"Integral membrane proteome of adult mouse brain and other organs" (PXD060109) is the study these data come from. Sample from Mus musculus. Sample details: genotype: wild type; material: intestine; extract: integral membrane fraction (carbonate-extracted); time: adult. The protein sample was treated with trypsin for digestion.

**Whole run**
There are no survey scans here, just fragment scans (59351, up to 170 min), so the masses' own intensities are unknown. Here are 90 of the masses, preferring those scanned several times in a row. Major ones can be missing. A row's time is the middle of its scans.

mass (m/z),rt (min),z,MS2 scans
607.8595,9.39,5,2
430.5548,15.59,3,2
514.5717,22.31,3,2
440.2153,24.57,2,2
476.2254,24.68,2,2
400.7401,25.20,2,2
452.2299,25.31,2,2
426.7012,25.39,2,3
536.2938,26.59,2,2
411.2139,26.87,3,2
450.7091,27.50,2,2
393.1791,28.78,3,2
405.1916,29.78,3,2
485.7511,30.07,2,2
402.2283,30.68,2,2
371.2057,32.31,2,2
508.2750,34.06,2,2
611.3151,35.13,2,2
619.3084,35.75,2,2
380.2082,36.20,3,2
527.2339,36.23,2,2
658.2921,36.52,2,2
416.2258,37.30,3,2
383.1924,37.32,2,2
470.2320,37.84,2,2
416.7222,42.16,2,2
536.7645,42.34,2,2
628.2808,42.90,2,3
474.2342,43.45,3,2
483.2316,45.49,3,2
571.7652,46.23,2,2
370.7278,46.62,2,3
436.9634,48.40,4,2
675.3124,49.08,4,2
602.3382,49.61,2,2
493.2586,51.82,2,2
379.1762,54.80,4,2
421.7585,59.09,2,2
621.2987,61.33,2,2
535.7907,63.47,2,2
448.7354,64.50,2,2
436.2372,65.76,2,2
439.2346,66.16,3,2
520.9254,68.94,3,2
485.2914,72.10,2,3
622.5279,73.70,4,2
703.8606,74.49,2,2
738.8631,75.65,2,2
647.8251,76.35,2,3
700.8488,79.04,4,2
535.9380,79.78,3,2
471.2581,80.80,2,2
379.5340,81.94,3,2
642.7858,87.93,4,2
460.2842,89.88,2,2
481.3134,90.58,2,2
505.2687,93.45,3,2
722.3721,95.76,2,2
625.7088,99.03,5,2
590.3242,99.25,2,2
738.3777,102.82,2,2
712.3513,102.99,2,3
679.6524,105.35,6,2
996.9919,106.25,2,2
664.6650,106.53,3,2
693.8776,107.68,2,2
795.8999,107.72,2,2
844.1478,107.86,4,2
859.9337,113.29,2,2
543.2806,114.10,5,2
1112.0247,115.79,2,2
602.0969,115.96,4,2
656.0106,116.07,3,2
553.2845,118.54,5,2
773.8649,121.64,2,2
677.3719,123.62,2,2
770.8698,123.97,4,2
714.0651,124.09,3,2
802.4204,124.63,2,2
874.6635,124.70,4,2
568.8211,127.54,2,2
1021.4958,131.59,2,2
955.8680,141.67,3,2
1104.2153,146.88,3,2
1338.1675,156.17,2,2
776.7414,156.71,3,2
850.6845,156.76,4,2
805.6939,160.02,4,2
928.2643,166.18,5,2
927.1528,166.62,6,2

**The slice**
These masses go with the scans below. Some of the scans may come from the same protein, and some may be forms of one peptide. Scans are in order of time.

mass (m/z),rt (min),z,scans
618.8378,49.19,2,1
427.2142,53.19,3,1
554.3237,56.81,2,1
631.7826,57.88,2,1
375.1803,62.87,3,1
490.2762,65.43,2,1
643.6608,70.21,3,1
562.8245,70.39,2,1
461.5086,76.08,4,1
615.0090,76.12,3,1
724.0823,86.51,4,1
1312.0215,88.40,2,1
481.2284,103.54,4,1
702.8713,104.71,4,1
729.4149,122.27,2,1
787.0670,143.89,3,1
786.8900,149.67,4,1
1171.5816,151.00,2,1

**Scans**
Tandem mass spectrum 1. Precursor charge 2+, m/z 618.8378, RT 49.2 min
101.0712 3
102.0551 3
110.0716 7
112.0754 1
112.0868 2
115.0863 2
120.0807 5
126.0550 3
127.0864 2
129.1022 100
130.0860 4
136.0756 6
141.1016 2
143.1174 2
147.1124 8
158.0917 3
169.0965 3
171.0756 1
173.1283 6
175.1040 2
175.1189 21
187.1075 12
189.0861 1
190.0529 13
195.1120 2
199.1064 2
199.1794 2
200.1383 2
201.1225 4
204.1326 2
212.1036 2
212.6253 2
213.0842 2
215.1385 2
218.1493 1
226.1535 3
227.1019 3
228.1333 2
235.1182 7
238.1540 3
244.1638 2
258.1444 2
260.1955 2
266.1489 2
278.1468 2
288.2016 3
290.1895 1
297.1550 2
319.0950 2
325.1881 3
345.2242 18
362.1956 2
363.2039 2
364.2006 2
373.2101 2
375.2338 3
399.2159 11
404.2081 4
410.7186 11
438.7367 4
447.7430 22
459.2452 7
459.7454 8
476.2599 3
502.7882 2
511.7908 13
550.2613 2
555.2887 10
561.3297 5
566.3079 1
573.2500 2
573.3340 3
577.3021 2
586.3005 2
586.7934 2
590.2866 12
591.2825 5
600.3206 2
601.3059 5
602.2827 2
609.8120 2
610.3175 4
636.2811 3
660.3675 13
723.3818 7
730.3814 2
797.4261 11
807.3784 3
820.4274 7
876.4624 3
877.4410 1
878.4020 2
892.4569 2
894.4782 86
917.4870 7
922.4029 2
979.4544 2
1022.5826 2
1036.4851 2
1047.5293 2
Rank 1: DVKPHSLDGLR
Estimated confidence: 99%
From: Transmembrane 9 superfamily member 1 (Tm9sf1, Q9DBU0)
Identified fragments: 110.0716 Imm-H | 112.0868 Imm-R-NH3 | 158.0917 y1-NH3 | 173.1283 internal SL-CO | 175.1189 y1 | 187.1075 a2 | 201.1225 internal SL | 226.1535 internal KP | 235.1182 internal PH | 288.2016 y2 | 325.1881 b3-H2O | 345.2242 y3 | 399.2159 y7++ | 438.7367 y8-H2O++ | 447.7430 y8++ | 502.7882 y9-H2O++ | 511.7908 y9++ | 550.2613 internal PHSLD | 561.3297 y10++ | 573.3340 y5 | 660.3675 y6 | 797.4261 y7 | 876.4624 y8-H2O | 892.4569 b8 | 894.4782 y8 | 1022.5826 y9

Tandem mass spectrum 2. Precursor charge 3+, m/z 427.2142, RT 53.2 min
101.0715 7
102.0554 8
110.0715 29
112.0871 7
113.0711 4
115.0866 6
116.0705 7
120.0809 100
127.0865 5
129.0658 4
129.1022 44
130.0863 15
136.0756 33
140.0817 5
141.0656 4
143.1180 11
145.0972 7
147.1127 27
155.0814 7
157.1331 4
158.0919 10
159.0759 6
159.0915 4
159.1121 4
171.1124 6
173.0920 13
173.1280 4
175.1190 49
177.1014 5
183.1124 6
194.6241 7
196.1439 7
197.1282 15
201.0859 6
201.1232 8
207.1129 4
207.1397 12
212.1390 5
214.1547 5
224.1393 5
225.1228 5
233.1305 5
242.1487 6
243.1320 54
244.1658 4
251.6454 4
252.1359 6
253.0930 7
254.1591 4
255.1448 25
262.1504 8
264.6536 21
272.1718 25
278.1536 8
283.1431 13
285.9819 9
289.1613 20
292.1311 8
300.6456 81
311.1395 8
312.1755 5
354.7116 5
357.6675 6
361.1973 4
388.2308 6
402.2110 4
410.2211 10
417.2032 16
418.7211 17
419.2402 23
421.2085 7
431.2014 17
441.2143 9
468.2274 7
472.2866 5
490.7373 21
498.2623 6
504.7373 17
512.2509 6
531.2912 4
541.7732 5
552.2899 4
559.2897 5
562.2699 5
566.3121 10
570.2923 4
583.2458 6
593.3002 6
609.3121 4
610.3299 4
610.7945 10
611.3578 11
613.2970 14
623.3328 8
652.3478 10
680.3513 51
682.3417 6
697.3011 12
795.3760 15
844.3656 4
Rank 1: RRGDDGGFFPR
Estimated confidence: 99%
From: Transmembrane 9 superfamily member 1 (Tm9sf1, Q9DBU0)
Identified fragments: 112.0871 Imm-R-NH3 | 120.0809 Imm-F | 158.0919 y1-NH3 | 175.1190 y1 | 243.1320 b4++ | 254.1591 y2-H2O | 255.1448 y2-NH3 | 272.1718 y2 | 292.1311 b5-NH3++ | 300.6456 b5++ | 357.6675 b7++ | 402.2110 y3-NH3 | 419.2402 y3 | 421.2085 prec-H2O+++ | 431.2014 b8++ | 468.2274 b4-NH3 | 504.7373 b9++ | 562.2699 y10++ | 566.3121 y4 | 623.3328 y5 | 680.3513 y6 | 697.3011 b7-NH3 | 795.3760 y7 | 844.3656 b8-NH3

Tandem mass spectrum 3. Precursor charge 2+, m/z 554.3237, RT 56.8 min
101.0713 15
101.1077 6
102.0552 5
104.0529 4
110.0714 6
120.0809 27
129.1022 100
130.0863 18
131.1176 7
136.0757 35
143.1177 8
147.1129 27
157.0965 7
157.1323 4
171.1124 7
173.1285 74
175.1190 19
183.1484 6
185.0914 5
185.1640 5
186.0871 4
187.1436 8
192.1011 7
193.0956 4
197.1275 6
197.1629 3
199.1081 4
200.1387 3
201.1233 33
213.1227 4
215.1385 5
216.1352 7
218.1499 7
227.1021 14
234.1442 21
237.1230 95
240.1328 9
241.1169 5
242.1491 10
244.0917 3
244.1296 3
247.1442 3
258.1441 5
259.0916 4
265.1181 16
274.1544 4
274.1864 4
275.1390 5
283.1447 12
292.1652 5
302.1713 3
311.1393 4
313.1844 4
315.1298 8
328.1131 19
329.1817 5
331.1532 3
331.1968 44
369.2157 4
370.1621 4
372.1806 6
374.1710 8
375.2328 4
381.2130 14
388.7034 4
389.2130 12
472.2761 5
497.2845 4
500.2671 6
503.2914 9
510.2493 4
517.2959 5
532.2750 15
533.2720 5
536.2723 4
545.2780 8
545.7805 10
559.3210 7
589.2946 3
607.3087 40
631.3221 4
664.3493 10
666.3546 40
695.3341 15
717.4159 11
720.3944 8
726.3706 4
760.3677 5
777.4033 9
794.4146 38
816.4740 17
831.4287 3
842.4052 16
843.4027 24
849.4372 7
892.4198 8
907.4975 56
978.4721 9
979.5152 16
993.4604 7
Rank 1: KYVSISVPSK
Estimated confidence: 99%
From: Adenosine 3'-phospho 5'-phosphosulfate transporter 2 (Slc35b3, Q922Q5)
Identified fragments: 101.1077 a1 | 129.1022 y1-H2O | 130.0863 y1-NH3 | 136.0757 Imm-Y | 147.1129 y1 | 216.1352 y2-H2O | 234.1442 y2 | 274.1544 b2-H2O | 275.1390 b2-NH3 | 292.1652 b2 | 313.1844 y3-H2O | 331.1968 y3 | 500.2671 y5-NH3 | 517.2959 y5 | 717.4159 y7 | 816.4740 y8

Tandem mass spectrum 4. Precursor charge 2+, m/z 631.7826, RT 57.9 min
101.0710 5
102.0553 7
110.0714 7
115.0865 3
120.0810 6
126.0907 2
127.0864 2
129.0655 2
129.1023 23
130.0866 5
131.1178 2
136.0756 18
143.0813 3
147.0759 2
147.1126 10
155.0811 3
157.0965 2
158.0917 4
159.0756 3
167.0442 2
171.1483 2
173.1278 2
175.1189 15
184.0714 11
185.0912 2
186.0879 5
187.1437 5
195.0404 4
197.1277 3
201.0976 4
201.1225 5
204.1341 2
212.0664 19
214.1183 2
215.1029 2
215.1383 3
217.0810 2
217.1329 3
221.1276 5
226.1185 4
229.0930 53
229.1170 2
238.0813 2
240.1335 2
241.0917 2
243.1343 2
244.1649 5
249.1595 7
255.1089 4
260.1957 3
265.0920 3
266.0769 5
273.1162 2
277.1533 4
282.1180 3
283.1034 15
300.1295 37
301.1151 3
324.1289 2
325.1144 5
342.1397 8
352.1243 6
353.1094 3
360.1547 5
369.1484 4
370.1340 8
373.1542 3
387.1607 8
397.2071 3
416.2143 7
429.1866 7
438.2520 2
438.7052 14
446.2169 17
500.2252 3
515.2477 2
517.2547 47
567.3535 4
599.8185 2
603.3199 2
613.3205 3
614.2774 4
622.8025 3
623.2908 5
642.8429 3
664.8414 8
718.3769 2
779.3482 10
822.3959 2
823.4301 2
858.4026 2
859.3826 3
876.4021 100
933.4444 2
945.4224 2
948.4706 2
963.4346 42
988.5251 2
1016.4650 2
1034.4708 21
Rank 1: NNASPFDAPC[Propionamide]R
Estimated confidence: 75%
From: Transmembrane 9 superfamily member 1 (Tm9sf1, Q9DBU0), if the peptide is right
Identified fragments: 120.0810 Imm-F | 157.0965 internal SP-CO | 158.0917 y1-NH3 | 159.0756 internal AS | 175.1189 y1 | 185.0912 internal SP | 186.0879 internal NA | 201.0976 a2 | 212.0664 b2-NH3 | 229.0930 b2 | 282.1180 b3-H2O | 283.1034 b3-NH3 | 300.1295 b3 | 360.1547 internal PFD | 369.1484 b4-H2O | 370.1340 b4-NH3 | 387.1607 b4 | 429.1866 y3-NH3 | 438.7052 y7++ | 446.2169 y3 | 500.2252 y4-NH3 | 517.2547 y4 | 779.3482 y6 | 859.3826 y7-NH3 | 876.4021 y7 | 945.4224 y8-H2O | 963.4346 y8 | 1016.4650 y9-H2O | 1034.4708 y9

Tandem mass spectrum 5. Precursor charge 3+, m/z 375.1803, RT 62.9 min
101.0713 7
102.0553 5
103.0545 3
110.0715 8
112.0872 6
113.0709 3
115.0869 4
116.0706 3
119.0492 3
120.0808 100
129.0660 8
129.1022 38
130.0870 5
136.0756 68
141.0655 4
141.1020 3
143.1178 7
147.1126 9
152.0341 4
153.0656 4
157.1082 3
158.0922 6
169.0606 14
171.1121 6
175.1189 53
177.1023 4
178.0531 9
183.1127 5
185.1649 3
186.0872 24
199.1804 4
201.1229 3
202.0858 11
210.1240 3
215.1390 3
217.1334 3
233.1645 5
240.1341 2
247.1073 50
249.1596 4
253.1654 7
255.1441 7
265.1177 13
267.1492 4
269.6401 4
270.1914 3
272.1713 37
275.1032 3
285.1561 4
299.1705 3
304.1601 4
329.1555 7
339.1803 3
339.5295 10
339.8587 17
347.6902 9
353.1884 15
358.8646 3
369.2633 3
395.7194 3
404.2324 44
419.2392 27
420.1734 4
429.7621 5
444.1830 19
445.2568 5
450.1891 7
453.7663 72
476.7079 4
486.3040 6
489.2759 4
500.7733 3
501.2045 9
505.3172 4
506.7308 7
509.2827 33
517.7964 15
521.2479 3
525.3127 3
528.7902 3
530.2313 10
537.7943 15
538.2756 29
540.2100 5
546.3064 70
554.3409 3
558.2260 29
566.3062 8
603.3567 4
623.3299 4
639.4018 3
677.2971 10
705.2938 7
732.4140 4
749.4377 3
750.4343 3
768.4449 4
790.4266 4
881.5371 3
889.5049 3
Against scan 2, this peptide measures about 156.10 Da lighter. Shared peaks include that scan's y1, y2, y3, y4 and y5.
Rank 1: RGDDGGFFPR
Estimated confidence: 99%
From: Transmembrane 9 superfamily member 1 (Tm9sf1, Q9DBU0)
Identified fragments: 112.0872 Imm-R-NH3 | 120.0808 Imm-F | 157.1082 y1-H2O | 158.0922 y1-NH3 | 175.1189 y1 | 210.1240 y3++ | 255.1441 y2-NH3 | 272.1713 y2 | 329.1555 b3 | 419.2392 y3 | 444.1830 b4 | 501.2045 b5 | 530.2313 a6 | 540.2100 b6-H2O | 558.2260 b6 | 566.3062 y4 | 623.3299 y5 | 677.2971 a7 | 705.2938 b7

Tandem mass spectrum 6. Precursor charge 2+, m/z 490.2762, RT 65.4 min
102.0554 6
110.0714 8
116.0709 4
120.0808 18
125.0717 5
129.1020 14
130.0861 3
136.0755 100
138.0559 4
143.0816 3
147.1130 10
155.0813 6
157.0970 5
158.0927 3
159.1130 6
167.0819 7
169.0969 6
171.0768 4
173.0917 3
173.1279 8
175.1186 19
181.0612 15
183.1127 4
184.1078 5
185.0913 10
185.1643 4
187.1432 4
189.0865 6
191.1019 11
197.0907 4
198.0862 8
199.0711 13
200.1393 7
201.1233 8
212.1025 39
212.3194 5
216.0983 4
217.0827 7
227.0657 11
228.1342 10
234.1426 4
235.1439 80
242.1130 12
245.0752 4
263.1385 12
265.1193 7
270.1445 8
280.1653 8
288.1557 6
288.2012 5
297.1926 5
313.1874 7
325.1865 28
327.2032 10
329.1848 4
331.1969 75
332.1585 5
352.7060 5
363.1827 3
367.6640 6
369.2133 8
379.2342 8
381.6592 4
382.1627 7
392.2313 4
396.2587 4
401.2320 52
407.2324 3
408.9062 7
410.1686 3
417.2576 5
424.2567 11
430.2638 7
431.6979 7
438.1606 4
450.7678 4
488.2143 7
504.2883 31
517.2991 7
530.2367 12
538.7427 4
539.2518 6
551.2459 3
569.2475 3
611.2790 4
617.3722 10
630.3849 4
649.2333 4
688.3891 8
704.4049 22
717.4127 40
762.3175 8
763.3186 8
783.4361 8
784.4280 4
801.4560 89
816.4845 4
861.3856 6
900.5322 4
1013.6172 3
Relative to scan 3, the neutral mass is about 128.10 Da lighter. The peaks in common include that scan's y1, y2, y3, y5, y7 and y8.
Rank 1: YVSISVPSK
Estimated confidence: 99%
From: Adenosine 3'-phospho 5'-phosphosulfate transporter 2 (Slc35b3, Q922Q5)
Identified fragments: 129.1020 y1-H2O | 130.0861 y1-NH3 | 136.0755 Imm-Y | 147.1130 y1 | 234.1426 y2 | 235.1439 a2 | 263.1385 b2 | 270.1445 internal SIS-H2O | 288.1557 internal SIS | 313.1874 y3-H2O | 331.1969 y3 | 332.1585 b3-H2O | 430.2638 y4 | 517.2991 y5 | 630.3849 y6 | 717.4127 y7 | 816.4845 y8
Apparently also in the isolation window: EDPNLVPSISNKR (3+, m/z 490.26): 175.1186 y1 | 245.0752 b2 | 417.2576 y3 | 504.2883 y4 | 617.3722 y5 | 704.4049 y6 | 801.4560 y7

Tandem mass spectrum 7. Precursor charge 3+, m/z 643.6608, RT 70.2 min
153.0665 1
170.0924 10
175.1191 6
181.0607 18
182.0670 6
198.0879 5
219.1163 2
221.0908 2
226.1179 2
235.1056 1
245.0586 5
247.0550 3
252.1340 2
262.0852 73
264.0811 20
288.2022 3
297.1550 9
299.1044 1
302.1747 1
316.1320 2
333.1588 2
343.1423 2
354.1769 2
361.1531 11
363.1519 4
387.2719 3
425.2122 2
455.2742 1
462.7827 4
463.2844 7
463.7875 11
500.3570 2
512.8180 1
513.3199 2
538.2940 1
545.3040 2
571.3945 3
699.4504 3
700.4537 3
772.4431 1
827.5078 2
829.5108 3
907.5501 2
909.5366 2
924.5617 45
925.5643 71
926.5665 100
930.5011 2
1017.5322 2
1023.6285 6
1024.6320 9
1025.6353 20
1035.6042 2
Rank 1: ILC[Carbamidomethyl]HM[Oxidation]QLSSAQVEQLR
Estimated confidence: 90%
From: Transmembrane 9 superfamily member 1 (Tm9sf1, Q9DBU0)
Identified fragments: 175.1191 y1 | 288.2022 y2 | 545.3040 y4 | 930.5011 y8 | 1017.5322 y9
Apparently also in the isolation window: NM[Oxidation]VPQQALVIR (2+, m/z 642.86): 262.0852 b2 | 361.1531 b3 | 387.2719 y3 | 500.3570 y4 | 571.3945 y5 | 699.4504 y6 | 827.5078 y7 | 924.5617 y8 | 1023.6285 y9

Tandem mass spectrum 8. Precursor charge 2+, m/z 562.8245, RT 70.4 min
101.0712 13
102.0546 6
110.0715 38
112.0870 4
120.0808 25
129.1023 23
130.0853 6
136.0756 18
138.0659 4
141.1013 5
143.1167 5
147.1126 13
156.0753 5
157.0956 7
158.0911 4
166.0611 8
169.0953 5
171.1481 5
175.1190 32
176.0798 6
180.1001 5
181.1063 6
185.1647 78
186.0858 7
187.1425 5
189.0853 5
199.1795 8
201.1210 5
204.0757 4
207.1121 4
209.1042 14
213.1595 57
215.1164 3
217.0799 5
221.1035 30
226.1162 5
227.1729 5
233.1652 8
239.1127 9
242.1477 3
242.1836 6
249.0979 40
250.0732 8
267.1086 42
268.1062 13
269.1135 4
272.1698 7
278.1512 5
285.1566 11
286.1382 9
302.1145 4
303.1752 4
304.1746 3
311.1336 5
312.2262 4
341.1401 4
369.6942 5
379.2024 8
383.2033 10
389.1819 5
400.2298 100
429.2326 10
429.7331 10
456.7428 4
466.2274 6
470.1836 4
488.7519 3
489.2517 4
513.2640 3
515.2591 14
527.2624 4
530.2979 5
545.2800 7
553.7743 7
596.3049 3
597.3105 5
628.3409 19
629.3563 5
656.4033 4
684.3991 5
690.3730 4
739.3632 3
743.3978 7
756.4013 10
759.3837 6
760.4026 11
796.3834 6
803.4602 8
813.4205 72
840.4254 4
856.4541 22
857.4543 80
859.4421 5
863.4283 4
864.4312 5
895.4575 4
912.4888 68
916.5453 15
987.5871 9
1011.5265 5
Rank 1: LVVGQLDPQR
Estimated confidence: 99%
From: Glutaminyl-peptide cyclotransferase-like protein (Qpctl, Q8BH73)
Identified fragments: 101.0712 Imm-Q | 112.0870 Imm-R-NH3 | 158.0911 y1-NH3 | 175.1190 y1 | 185.1647 a2 | 213.1595 b2 | 285.1566 internal VGQ | 303.1752 y2 | 312.2262 b3 | 369.6942 y6-H2O++ | 383.2033 y3-NH3 | 400.2298 y3 | 456.7428 y8++ | 515.2591 y4 | 628.3409 y5 | 756.4013 y6 | 813.4205 y7 | 895.4575 y8-NH3 | 912.4888 y8

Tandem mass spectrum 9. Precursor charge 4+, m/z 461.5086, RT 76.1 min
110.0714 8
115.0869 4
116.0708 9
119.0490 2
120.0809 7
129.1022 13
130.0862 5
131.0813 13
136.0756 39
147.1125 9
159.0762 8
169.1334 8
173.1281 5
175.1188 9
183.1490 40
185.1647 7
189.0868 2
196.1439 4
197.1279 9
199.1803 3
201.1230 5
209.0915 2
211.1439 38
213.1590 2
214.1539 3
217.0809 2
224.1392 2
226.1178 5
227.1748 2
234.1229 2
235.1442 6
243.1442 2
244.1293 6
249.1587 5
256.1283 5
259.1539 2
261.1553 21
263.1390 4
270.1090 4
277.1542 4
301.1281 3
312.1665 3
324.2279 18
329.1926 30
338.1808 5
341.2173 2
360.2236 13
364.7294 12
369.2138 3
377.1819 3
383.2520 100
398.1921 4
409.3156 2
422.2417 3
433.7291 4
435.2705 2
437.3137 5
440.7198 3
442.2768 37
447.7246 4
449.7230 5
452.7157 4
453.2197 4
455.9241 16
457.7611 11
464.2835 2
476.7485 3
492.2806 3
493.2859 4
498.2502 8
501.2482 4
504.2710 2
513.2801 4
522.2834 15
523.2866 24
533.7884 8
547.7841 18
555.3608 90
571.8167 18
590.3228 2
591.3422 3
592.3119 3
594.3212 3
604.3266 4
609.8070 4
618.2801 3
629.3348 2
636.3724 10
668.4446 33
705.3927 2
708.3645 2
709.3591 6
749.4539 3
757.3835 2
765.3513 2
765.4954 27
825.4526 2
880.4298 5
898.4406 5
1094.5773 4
Rank 1: VTHYKPGDPVILYVNK
Estimated confidence: 99%
From: Transmembrane 9 superfamily member 1 (Tm9sf1, Q9DBU0)
Identified fragments: 110.0714 Imm-H | 129.1022 y1-H2O | 130.0862 y1-NH3 | 131.0813 y2++ | 136.0756 Imm-Y | 147.1125 y1 | 173.1281 a2 | 201.1230 b2 | 243.1442 y2-H2O | 244.1293 y2-NH3 | 261.1553 y2 | 270.1090 internal PGD | 338.1808 b3 | 360.2236 y3 | 377.1819 internal YVN | 440.7198 b8-H2O++ | 449.7230 b8++ | 498.2502 b9++ | 501.2482 b4 | 523.2866 y4 | 547.7841 b10++ | 604.3266 b11++ | 629.3348 b5 | 636.3724 y5 | 709.3591 b6-NH3 | 749.4539 y6 | 880.4298 b8-H2O | 898.4406 b8

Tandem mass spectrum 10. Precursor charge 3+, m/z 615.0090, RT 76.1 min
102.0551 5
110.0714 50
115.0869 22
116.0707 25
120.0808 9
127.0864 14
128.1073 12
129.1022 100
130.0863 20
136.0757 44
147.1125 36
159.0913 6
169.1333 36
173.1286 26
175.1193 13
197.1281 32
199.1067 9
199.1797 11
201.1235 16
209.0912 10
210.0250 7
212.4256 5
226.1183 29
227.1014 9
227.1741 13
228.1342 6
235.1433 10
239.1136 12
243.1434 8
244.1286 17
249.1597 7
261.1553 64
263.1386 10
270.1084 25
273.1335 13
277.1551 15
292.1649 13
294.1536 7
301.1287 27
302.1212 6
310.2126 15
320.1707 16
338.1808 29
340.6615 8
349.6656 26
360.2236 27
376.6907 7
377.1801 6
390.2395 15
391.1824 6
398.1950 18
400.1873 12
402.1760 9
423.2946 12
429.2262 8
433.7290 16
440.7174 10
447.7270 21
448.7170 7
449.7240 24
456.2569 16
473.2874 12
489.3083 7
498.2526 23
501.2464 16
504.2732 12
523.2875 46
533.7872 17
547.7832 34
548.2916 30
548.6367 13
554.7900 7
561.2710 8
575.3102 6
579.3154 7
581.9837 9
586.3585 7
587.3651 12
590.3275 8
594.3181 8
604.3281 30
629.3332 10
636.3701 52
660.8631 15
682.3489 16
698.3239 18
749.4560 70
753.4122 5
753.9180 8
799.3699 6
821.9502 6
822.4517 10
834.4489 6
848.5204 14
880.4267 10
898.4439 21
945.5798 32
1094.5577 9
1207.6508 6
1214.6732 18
The same neutral mass as scan 9, in a different charge state and at about the same time. The peaks in common include scan 9's b10++, b11++, y1, y2, y3, y4, y5 and y6.
Rank 1: VTHYKPGDPVILYVNK
Estimated confidence: 99%
From: Transmembrane 9 superfamily member 1 (Tm9sf1, Q9DBU0)
Identified fragments: 110.0714 Imm-H | 129.1022 y1-H2O | 130.0863 y1-NH3 | 136.0757 Imm-Y | 147.1125 y1 | 169.1333 internal PV-CO | 173.1286 a2 | 197.1281 internal PV | 199.1797 internal IL-CO | 201.1235 b2 | 227.1741 internal IL | 235.1433 internal YV-CO | 239.1136 internal TH | 243.1434 y2-H2O | 244.1286 y2-NH3 | 249.1597 internal LY-CO | 261.1553 y2 | 263.1386 internal YV | 270.1084 internal PGD | 273.1335 internal HY-CO | 277.1551 internal LY | 292.1649 internal YK | 301.1287 internal HY | 310.2126 internal PVI | 320.1707 b3-H2O | 338.1808 b3 | 360.2236 y3 | 377.1801 internal YVN | 390.2395 internal ILY | 402.1760 internal THY | 423.2946 internal PVIL | 429.2262 internal HYK | 440.7174 b8-H2O++ | 449.7240 b8++ | 473.2874 y8++ | 489.3083 internal VILY | 498.2526 b9++ | 501.2464 b4 | 523.2875 y4 | 547.7832 b10++ | 579.3154 internal PGDPVI | 581.9837 y15+++ | 586.3585 internal PVILY | 604.3281 b11++ | 629.3332 b5 | 636.3701 y5 | 660.8631 b12++ | 749.4560 y6 | 753.4122 y13++ | 753.9180 y13++ M+1 | 821.9502 y14++ | 822.4517 y14++ M+1 | 848.5204 y7 | 880.4267 b8-H2O | 898.4439 b8 | 945.5798 y8 | 1094.5577 b10 | 1207.6508 b11 | 1214.6732 y11

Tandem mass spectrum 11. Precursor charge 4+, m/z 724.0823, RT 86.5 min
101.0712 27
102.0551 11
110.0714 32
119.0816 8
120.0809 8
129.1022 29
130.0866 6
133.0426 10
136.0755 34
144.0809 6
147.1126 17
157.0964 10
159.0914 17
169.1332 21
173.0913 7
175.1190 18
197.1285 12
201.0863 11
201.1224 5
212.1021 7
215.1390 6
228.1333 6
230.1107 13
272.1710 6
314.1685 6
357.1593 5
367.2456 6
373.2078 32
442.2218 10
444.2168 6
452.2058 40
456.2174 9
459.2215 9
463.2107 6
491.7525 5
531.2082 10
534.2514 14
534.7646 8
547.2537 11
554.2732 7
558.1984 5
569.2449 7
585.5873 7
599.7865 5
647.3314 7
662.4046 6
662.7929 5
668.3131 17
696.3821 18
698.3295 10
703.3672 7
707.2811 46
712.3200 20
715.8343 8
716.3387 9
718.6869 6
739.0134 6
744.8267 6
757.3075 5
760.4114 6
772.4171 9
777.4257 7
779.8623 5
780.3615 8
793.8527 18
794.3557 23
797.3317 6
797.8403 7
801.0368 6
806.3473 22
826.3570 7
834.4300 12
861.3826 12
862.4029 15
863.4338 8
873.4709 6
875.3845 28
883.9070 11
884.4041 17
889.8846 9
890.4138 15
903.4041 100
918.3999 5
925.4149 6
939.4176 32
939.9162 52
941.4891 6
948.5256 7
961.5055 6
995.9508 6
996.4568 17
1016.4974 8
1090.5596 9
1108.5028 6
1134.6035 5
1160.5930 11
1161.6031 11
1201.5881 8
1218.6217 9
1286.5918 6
Rank 1: VGPYHNPQETYHYYQLPVC[Carbamidomethyl]C[Propionamide]PEK
Estimated confidence: 90%
From: Transmembrane 9 superfamily member 1 (Tm9sf1, Q9DBU0)
Identified fragments: 101.0712 Imm-Q | 102.0551 Imm-E | 110.0714 Imm-H | 129.1022 a2 | 130.0866 y1-NH3 | 133.0426 Imm-C(cam) | 136.0755 Imm-Y | 147.1126 y1 | 157.0964 b2 | 169.1332 internal PV-CO | 197.1285 internal PV | 212.1021 internal NP | 357.1593 internal PVC[Carbamidomethyl] | 373.2078 y3 | 452.2058 y7++ | 531.2082 internal PVC[Carbamidomethyl]C[Propionamide] | 547.2537 y4 | 554.2732 b5 | 668.3131 b6 | 707.2811 y5 | 712.3200 b12++ | 793.8527 b13++ | 794.3557 b13++ M+1 | 806.3473 y6 | 875.3845 b14++ | 903.4041 y7 | 939.4176 b15++ | 939.9162 b15++ M+1 | 995.9508 b16++ | 1016.4974 y8 | 1286.5918 b11

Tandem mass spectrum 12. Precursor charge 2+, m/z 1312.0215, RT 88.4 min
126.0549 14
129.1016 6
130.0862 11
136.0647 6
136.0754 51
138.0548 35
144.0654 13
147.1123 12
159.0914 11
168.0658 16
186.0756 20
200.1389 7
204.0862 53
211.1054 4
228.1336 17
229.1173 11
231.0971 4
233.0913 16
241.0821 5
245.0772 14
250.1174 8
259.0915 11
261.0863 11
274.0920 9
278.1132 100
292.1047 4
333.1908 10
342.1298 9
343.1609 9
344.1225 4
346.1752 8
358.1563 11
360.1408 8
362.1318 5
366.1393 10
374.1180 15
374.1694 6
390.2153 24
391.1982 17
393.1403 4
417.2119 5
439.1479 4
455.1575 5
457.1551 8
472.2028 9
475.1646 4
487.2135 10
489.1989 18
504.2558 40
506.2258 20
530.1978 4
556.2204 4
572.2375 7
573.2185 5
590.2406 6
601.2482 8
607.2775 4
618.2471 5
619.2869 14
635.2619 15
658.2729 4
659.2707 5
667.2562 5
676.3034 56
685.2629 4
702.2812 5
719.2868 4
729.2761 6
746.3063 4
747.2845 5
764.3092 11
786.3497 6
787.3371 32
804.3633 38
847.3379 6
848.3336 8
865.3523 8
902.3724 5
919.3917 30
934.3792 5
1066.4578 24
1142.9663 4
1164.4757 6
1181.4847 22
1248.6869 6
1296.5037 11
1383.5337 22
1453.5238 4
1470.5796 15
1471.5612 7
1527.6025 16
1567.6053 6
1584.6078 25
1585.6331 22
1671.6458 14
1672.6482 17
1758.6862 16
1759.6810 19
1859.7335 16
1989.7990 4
Rank 1: YNLDEETSSGGSSDDFDQGDNGWK
Estimated confidence: 99%
From: Transmembrane 9 superfamily member 1 (Tm9sf1, Q9DBU0)
Identified fragments: 129.1016 y1-H2O | 130.0862 y1-NH3 | 136.0754 Imm-Y | 147.1123 y1 | 159.0914 Imm-W | 200.1389 internal NL-CO | 228.1336 internal NL | 229.1173 internal LD | 231.0971 internal ET | 241.0821 internal EE-H2O | 245.0772 internal DE | 250.1174 a2 | 259.0915 internal EE | 261.0863 b2-NH3 | 278.1132 b2 | 333.1908 y2 | 342.1298 internal EET-H2O | 343.1609 internal NLD | 344.1225 internal GDNG | 360.1408 internal EET | 374.1180 internal DEE | 374.1694 b3-NH3 | 390.2153 y3 | 391.1982 b3 | 472.2028 internal NLDE | 475.1646 internal DEET | 489.1989 b4-NH3 | 504.2558 y4 | 506.2258 b4 | 618.2471 b5-NH3 | 619.2869 y5 | 635.2619 b5 | 659.2707 y6-NH3 | 676.3034 y6 | 746.3063 b6-H2O | 747.2845 b6-NH3 | 764.3092 b6 | 786.3497 y7-H2O | 787.3371 y7-NH3 | 804.3633 y7 | 847.3379 b7-H2O | 848.3336 b7-NH3 | 865.3523 b7 | 902.3724 y8-NH3 | 919.3917 y8 | 934.3792 b8-H2O | 1066.4578 y9 | 1164.4757 y10-NH3 | 1181.4847 y10 | 1296.5037 y11 | 1383.5337 y12 | 1470.5796 y13 | 1527.6025 y14 | 1567.6053 y15-NH3 | 1584.6078 y15 | 1671.6458 y16 | 1672.6482 y16 M+1 | 1758.6862 y17 | 1759.6810 y17 M+1 | 1859.7335 y18

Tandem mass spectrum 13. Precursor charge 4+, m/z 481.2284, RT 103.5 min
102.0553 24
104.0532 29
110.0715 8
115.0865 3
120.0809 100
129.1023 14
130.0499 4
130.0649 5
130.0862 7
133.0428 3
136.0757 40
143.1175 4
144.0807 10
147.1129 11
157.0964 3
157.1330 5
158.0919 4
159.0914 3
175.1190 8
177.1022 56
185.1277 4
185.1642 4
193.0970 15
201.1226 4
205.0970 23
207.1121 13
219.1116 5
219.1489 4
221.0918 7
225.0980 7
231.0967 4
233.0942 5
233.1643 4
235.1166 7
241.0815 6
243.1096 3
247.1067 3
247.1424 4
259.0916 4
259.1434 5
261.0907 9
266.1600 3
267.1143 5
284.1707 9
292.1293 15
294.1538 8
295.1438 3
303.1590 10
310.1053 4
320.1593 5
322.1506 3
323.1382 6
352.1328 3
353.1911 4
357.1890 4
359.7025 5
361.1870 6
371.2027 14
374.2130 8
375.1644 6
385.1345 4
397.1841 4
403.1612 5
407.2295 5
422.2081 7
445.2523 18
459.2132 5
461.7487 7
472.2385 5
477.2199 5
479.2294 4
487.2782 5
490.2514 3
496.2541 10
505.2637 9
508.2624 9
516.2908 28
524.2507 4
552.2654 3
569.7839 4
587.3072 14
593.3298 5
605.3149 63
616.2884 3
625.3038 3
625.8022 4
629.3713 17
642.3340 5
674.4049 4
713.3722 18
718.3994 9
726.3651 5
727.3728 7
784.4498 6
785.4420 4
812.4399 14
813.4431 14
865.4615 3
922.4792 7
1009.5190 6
Rank 1: GFVGYMEESGFLPHSHK
Estimated confidence: 99%
From: Transmembrane 9 superfamily member 1 (Tm9sf1, Q9DBU0)
Identified fragments: 102.0553 Imm-E | 104.0532 Imm-M | 110.0715 Imm-H | 120.0809 Imm-F | 129.1023 y1-H2O | 130.0862 y1-NH3 | 136.0757 Imm-Y | 147.1129 y1 | 157.0964 internal VG | 177.1022 a2 | 193.0970 internal GY-CO | 205.0970 b2 | 219.1489 internal FV-CO | 221.0918 internal GY | 225.0980 internal HS | 231.0967 internal EE-CO | 233.0942 internal ME-CO | 235.1166 internal PH | 241.0815 internal EE-H2O | 247.1424 internal FV | 259.0916 internal EE | 261.0907 internal ME | 266.1600 y2-H2O | 284.1707 y2 | 292.1293 internal SGF | 294.1538 y5-H2O++ | 303.1590 y5++ | 320.1593 internal VGY | 322.1506 internal PHS | 352.1328 internal GYM | 353.1911 y3-H2O | 359.7025 y6++ | 361.1870 b4 | 371.2027 y3 | 461.7487 y8++ | 490.2514 y4-H2O | 496.2541 y9-H2O++ | 505.2637 y9++ | 508.2624 y4 | 524.2507 b5 | 569.7839 y10++ | 587.3072 y5-H2O | 605.3149 y5 | 625.3038 y11-H2O++ | 625.8022 y11-H2O++ M+1 | 718.3994 y6 | 865.4615 y7 | 922.4792 y8 | 1009.5190 y9
Apparently also in the isolation window: LRGWEAVLAAAQR (3+, m/z 480.94): 175.1190 y1 | 374.2130 y3 | 445.2523 y4 | 516.2908 y5 | 629.3713 y6 | 642.3340 b5 | 713.3722 b6 | 812.4399 b7

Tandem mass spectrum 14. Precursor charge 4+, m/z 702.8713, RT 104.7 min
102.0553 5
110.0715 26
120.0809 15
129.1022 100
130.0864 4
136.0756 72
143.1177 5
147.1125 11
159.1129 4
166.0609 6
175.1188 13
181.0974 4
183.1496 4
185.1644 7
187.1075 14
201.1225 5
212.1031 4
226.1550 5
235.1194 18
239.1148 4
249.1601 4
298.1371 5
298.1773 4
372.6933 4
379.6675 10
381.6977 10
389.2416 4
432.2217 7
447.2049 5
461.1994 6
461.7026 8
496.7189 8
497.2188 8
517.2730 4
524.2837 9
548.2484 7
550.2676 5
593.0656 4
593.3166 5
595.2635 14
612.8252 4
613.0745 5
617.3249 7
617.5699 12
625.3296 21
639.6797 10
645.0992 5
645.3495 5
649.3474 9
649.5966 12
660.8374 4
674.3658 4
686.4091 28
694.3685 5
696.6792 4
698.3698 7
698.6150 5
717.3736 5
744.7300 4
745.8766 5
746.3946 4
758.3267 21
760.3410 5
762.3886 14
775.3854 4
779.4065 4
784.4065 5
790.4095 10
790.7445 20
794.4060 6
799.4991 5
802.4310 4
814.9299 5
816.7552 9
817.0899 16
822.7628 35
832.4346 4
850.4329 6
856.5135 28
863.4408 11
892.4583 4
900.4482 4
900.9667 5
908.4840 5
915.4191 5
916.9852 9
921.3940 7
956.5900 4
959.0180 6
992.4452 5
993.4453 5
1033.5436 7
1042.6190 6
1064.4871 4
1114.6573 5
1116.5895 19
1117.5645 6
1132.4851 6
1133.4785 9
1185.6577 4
Rank 1: DVKPHSLDGLRSDELLGLTHTYSVR
Estimated confidence: 99%
From: Transmembrane 9 superfamily member 1 (Tm9sf1, Q9DBU0)
Identified fragments: 102.0553 Imm-E | 110.0715 Imm-H | 136.0756 Imm-Y | 175.1188 y1 | 187.1075 a2 | 372.6933 y6-H2O++ | 381.6977 y6++ | 432.2217 y7++ | 517.2730 y9++ | 524.2837 y4 | 617.3249 y22++++ | 617.5699 y22++++ M+1 | 625.3296 y5 | 639.6797 y17+++ | 649.3474 b18+++ | 698.3698 prec-H2O++++ | 698.6150 prec-NH3++++ | 744.7300 y20+++ | 762.3886 y6 | 775.3854 b14++ | 790.4095 y21+++ | 790.7445 y21+++ M+1 | 816.7552 b22+++ | 817.0899 b22+++ M+1 | 822.7628 y22+++ | 863.4408 y7 | 892.4583 b8 | 916.9852 b17++ | 959.0180 y17++ | 1033.5436 y9 | 1116.5895 y20++
Apparently also in the isolation window: HVGGPM[Oxidation]YYAASVGLPTVLEK (3+, m/z 702.36): 147.1125 y1 | 389.2416 y3 | 595.2635 b6 | 686.4091 y6 | 758.3267 b7 | 856.5135 y8 | 921.3940 b8 | 1042.6190 y10

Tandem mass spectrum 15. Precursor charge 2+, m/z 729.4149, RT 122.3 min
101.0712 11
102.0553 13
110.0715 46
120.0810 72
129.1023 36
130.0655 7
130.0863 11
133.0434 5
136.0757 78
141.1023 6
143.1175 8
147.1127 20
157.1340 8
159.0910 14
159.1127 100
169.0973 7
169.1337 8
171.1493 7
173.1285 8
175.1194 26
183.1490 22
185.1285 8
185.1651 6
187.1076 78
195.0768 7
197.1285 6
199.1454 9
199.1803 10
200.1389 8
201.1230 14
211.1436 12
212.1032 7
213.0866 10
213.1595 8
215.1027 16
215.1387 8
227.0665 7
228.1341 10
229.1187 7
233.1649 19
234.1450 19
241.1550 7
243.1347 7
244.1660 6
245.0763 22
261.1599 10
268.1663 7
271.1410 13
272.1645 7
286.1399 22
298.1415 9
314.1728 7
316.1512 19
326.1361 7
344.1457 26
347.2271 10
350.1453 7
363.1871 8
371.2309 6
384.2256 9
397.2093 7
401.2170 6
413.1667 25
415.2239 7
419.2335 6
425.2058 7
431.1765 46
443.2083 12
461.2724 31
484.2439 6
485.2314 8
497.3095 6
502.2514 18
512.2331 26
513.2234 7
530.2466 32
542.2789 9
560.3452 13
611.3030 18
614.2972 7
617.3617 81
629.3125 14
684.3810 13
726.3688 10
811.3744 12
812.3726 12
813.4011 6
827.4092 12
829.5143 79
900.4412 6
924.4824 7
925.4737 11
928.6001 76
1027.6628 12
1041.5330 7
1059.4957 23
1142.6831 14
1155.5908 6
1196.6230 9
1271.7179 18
Rank 1: SVEDVVVLGVNLSK
Estimated confidence: 99%
From: Adenosine 3'-phospho 5'-phosphosulfate transporter 2 (Slc35b3, Q922Q5)
Identified fragments: 102.0553 Imm-E | 129.1023 y1-H2O | 130.0863 y1-NH3 | 147.1127 y1 | 159.1127 a2 | 169.0973 b2-H2O | 171.1493 internal VV-CO | 173.1285 internal LS-CO | 185.1651 internal VL-CO | 187.1076 b2 | 199.1454 internal VV | 200.1389 internal NL-CO | 201.1230 internal LS | 213.1595 internal VL | 215.1027 internal DV | 227.0665 internal ED-H2O | 228.1341 internal NL | 229.1187 internal VE | 234.1450 y2 | 245.0763 internal ED | 271.1410 internal GVN | 298.1415 b3-H2O | 314.1728 internal DVV | 316.1512 b3 | 326.1361 internal VED-H2O | 344.1457 internal VED | 347.2271 y3 | 384.2256 internal LGVN | 413.1667 b4-H2O | 431.1765 b4 | 461.2724 y4 | 502.2514 a5 | 512.2331 b5-H2O | 530.2466 b5 | 560.3452 y5 | 611.3030 b6-H2O | 617.3617 y6 | 629.3125 b6 | 829.5143 y8 | 1027.6628 y10 | 1142.6831 y11 | 1271.7179 y12

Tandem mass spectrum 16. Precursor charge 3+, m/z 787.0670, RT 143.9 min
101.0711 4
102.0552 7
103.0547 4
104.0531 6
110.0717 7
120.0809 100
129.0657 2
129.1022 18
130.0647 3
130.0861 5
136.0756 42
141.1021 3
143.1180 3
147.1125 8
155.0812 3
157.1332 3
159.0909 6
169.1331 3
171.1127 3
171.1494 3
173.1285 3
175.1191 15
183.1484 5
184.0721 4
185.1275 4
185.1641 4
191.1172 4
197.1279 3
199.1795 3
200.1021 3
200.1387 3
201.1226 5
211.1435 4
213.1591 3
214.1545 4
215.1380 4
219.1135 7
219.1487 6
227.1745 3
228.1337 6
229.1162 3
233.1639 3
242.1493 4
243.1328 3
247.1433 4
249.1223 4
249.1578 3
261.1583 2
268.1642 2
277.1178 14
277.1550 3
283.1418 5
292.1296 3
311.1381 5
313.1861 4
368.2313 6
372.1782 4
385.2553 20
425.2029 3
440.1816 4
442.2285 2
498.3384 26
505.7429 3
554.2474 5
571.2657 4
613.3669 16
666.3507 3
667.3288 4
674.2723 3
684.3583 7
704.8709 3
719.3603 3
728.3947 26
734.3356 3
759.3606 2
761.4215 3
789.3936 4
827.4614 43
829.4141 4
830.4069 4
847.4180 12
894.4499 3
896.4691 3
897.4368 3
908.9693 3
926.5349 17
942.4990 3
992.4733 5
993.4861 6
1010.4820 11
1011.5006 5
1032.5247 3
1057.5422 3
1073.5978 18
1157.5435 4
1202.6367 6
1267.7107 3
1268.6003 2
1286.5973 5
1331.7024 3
Rank 1: QAIEELYYFEFVVDDLPIR
Estimated confidence: 99%
From: Transmembrane 9 superfamily member 1 (Tm9sf1, Q9DBU0)
Identified fragments: 101.0711 a1 | 102.0552 Imm-E | 120.0809 Imm-F | 136.0756 Imm-Y | 157.1332 internal AI-CO | 175.1191 y1 | 183.1484 internal LP-CO | 185.1275 internal AI | 200.1021 b2 | 201.1226 internal DL-CO | 211.1435 internal LP | 215.1380 internal IE-CO | 219.1487 internal FV-CO | 229.1162 internal DL | 243.1328 internal IE | 247.1433 internal FV | 249.1223 internal FE-CO | 249.1578 internal LY-CO | 277.1178 internal FE | 277.1550 internal LY | 283.1418 internal YF-CO | 311.1381 internal YF | 313.1861 b3 | 368.2313 y3-NH3 | 372.1782 internal IEE | 385.2553 y3 | 425.2029 b4-NH3 | 440.1816 internal YFE | 442.2285 b4 | 498.3384 y4 | 554.2474 b5-NH3 | 571.2657 b5 | 613.3669 y5 | 666.3507 b6-H2O | 667.3288 b6-NH3 | 684.3583 b6 | 728.3947 y6 | 827.4614 y7 | 829.4141 b7-H2O | 847.4180 b7 | 926.5349 y8 | 992.4733 b8-H2O | 1010.4820 b8 | 1073.5978 y9 | 1157.5435 b9 | 1202.6367 y10 | 1286.5973 b10 | 1331.7024 y11-H2O

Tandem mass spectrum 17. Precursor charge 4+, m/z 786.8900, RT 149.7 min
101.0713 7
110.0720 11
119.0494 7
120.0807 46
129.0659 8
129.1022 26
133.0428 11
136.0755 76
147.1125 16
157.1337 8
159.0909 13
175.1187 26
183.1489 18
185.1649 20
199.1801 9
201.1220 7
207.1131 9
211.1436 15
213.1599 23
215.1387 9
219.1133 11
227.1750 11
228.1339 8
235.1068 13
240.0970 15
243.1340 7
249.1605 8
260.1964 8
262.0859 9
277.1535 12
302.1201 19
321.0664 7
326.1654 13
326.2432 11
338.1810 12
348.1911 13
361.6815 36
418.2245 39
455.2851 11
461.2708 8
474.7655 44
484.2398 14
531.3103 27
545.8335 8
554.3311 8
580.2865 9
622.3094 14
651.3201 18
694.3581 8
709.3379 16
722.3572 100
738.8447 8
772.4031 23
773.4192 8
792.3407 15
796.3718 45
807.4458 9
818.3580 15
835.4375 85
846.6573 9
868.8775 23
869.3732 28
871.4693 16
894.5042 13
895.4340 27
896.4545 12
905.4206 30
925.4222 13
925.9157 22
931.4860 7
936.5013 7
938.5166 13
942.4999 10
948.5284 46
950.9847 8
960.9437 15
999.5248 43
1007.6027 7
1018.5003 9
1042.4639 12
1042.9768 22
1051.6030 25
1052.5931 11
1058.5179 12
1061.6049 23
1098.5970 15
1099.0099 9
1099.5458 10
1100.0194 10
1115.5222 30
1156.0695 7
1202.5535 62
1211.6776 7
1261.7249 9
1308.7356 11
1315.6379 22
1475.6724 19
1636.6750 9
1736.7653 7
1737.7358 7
Rank 1: HGAINSAAILLYALTC[Carbamidomethyl]C[Carbamidomethyl]ISGYVSSHFYR
Estimated confidence: 99%
From: Transmembrane 9 superfamily member 1 (Tm9sf1, Q9DBU0)
Identified fragments: 101.0713 internal GA-CO | 110.0720 Imm-H | 120.0807 Imm-F | 129.0659 internal GA | 133.0428 Imm-C(cam) | 136.0755 Imm-Y | 175.1187 y1 | 199.1801 internal IL-CO | 201.1220 internal IS | 207.1131 internal YA-CO | 215.1387 internal LT | 227.1750 internal IL | 228.1339 internal IN | 235.1068 internal YA | 249.1605 internal LY-CO | 262.0859 internal TC[Carbamidomethyl] | 277.1535 internal LY | 321.0664 internal C[Carbamidomethyl]C[Carbamidomethyl] | 326.1654 b7++ | 338.1810 y2 | 348.1911 internal LYA | 361.6815 b8++ | 418.2245 b9++ | 474.7655 b10++ | 531.3103 b11++ | 580.2865 b6 | 622.3094 y4 | 651.3201 b7 | 694.3581 a8 | 709.3379 y5 | 722.3572 b8 | 796.3718 y6 | 807.4458 a9 | 818.3580 y13++ | 835.4375 b9 | 868.8775 y14++ | 869.3732 y14++ M+1 | 895.4340 y7 | 925.4222 y15++ | 925.9157 y15++ M+1 | 931.4860 b10-NH3 | 948.5284 b10 | 960.9437 y16++ | 1042.4639 y17++ | 1058.5179 y8 | 1061.6049 b11 | 1099.0099 y18++ | 1115.5222 y9 | 1202.5535 y10 | 1315.6379 y11 | 1475.6724 y12 | 1736.7653 y14
Apparently also in the isolation window: VILEPLTGDLPIVGAVSMFFIK (3+, m/z 787.12): 147.1125 y1 | 213.1599 b2 | 260.1964 y2 | 326.2432 b3 | 455.2851 b4 | 554.3311 y4 | 772.4031 y6 | 871.4693 y7 | 938.5166 b9 | 999.5248 y9 | 1051.6030 b10 | 1098.5970 y10 | 1211.6776 y11 | 1308.7356 y12

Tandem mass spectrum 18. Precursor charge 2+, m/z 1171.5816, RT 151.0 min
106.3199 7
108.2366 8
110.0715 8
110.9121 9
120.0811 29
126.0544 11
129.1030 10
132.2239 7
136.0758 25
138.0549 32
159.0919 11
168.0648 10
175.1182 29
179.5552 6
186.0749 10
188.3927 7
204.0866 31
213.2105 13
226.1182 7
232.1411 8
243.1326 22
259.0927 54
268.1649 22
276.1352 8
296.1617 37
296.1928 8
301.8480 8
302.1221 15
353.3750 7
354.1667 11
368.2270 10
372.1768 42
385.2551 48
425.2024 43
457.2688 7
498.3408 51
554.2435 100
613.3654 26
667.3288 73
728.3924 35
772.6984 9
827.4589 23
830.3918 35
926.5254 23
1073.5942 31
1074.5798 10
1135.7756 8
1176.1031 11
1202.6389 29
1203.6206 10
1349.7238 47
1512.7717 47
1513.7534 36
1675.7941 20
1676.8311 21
Compared with scan 16, the neutral mass is about 17.03 Da lighter. The peaks in common include that scan's y3, y4, y5, y6, y7, y8, y9 and y10. Moved by the same mass: that scan's b3 to 296.1617, b4 to 425.2024, b5 to 554.2435, b6 to 667.3288, b7 to 830.3918.
Rank 1: [Gln->pyro-Glu]-QAIEELYYFEFVVDDLPIR
Estimated confidence: 99%
From: Transmembrane 9 superfamily member 1 (Tm9sf1, Q9DBU0)
Identified fragments: 120.0811 Imm-F | 136.0758 Imm-Y | 175.1182 y1 | 243.1326 internal IE | 259.0927 internal EE | 268.1649 a3 | 296.1617 b3 | 354.1667 internal IEE-H2O | 368.2270 y3-NH3 | 372.1768 internal IEE | 385.2551 y3 | 425.2024 b4 | 498.3408 y4 | 554.2435 b5 | 613.3654 y5 | 667.3288 b6 | 728.3924 y6 | 827.4589 y7 | 830.3918 b7 | 926.5254 y8 | 1073.5942 y9 | 1202.6389 y10 | 1512.7717 y12

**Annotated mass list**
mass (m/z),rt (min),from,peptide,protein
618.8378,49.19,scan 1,DVKPHSLDGLR,Tm9sf1
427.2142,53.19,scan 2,RRGDDGGFFPR,Tm9sf1
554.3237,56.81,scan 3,KYVSISVPSK,Slc35b3
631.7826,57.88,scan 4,NNASPFDAPC[Propionamide]R (uncertain),"Tm9sf1, if the peptide is right"
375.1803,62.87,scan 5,RGDDGGFFPR,Tm9sf1
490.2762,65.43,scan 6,YVSISVPSK,Slc35b3
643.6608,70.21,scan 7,ILC[Carbamidomethyl]HM[Oxidation]QLSSAQVEQLR,Tm9sf1
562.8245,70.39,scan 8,LVVGQLDPQR,Qpctl
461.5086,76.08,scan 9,VTHYKPGDPVILYVNK,Tm9sf1
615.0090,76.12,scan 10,VTHYKPGDPVILYVNK,Tm9sf1
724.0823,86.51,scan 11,VGPYHNPQETYHYYQLPVC[Carbamidomethyl]C[Propionamide]PEK,Tm9sf1
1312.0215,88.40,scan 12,YNLDEETSSGGSSDDFDQGDNGWK,Tm9sf1
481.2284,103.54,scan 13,GFVGYMEESGFLPHSHK,Tm9sf1
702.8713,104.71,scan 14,DVKPHSLDGLRSDELLGLTHTYSVR,Tm9sf1
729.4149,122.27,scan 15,SVEDVVVLGVNLSK,Slc35b3
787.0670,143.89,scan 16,QAIEELYYFEFVVDDLPIR,Tm9sf1
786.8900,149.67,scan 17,HGAINSAAILLYALTC[Carbamidomethyl]C[Carbamidomethyl]ISGYVSSHFYR,Tm9sf1
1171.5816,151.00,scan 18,[Gln->pyro-Glu]-QAIEELYYFEFVVDDLPIR,Tm9sf1

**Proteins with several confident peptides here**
- Scans 1, 2, 5, 7, 9, 10, 11, 12, 13, 14, 16, 17 and 18: 11 peptides of Transmembrane 9 superfamily member 1 (Tm9sf1, Q9DBU0). These scans cover residues 33-71, 105-156, 183-207, 220-230, 268-291 and 338-365 of its 606 residues. Scan 4 may belong here too.
- Scans 3, 6 and 15: 3 peptides of Adenosine 3'-phospho 5'-phosphosulfate transporter 2 (Slc35b3, Q922Q5). These scans cover residues 10-19 and 29-42 of its 369 residues.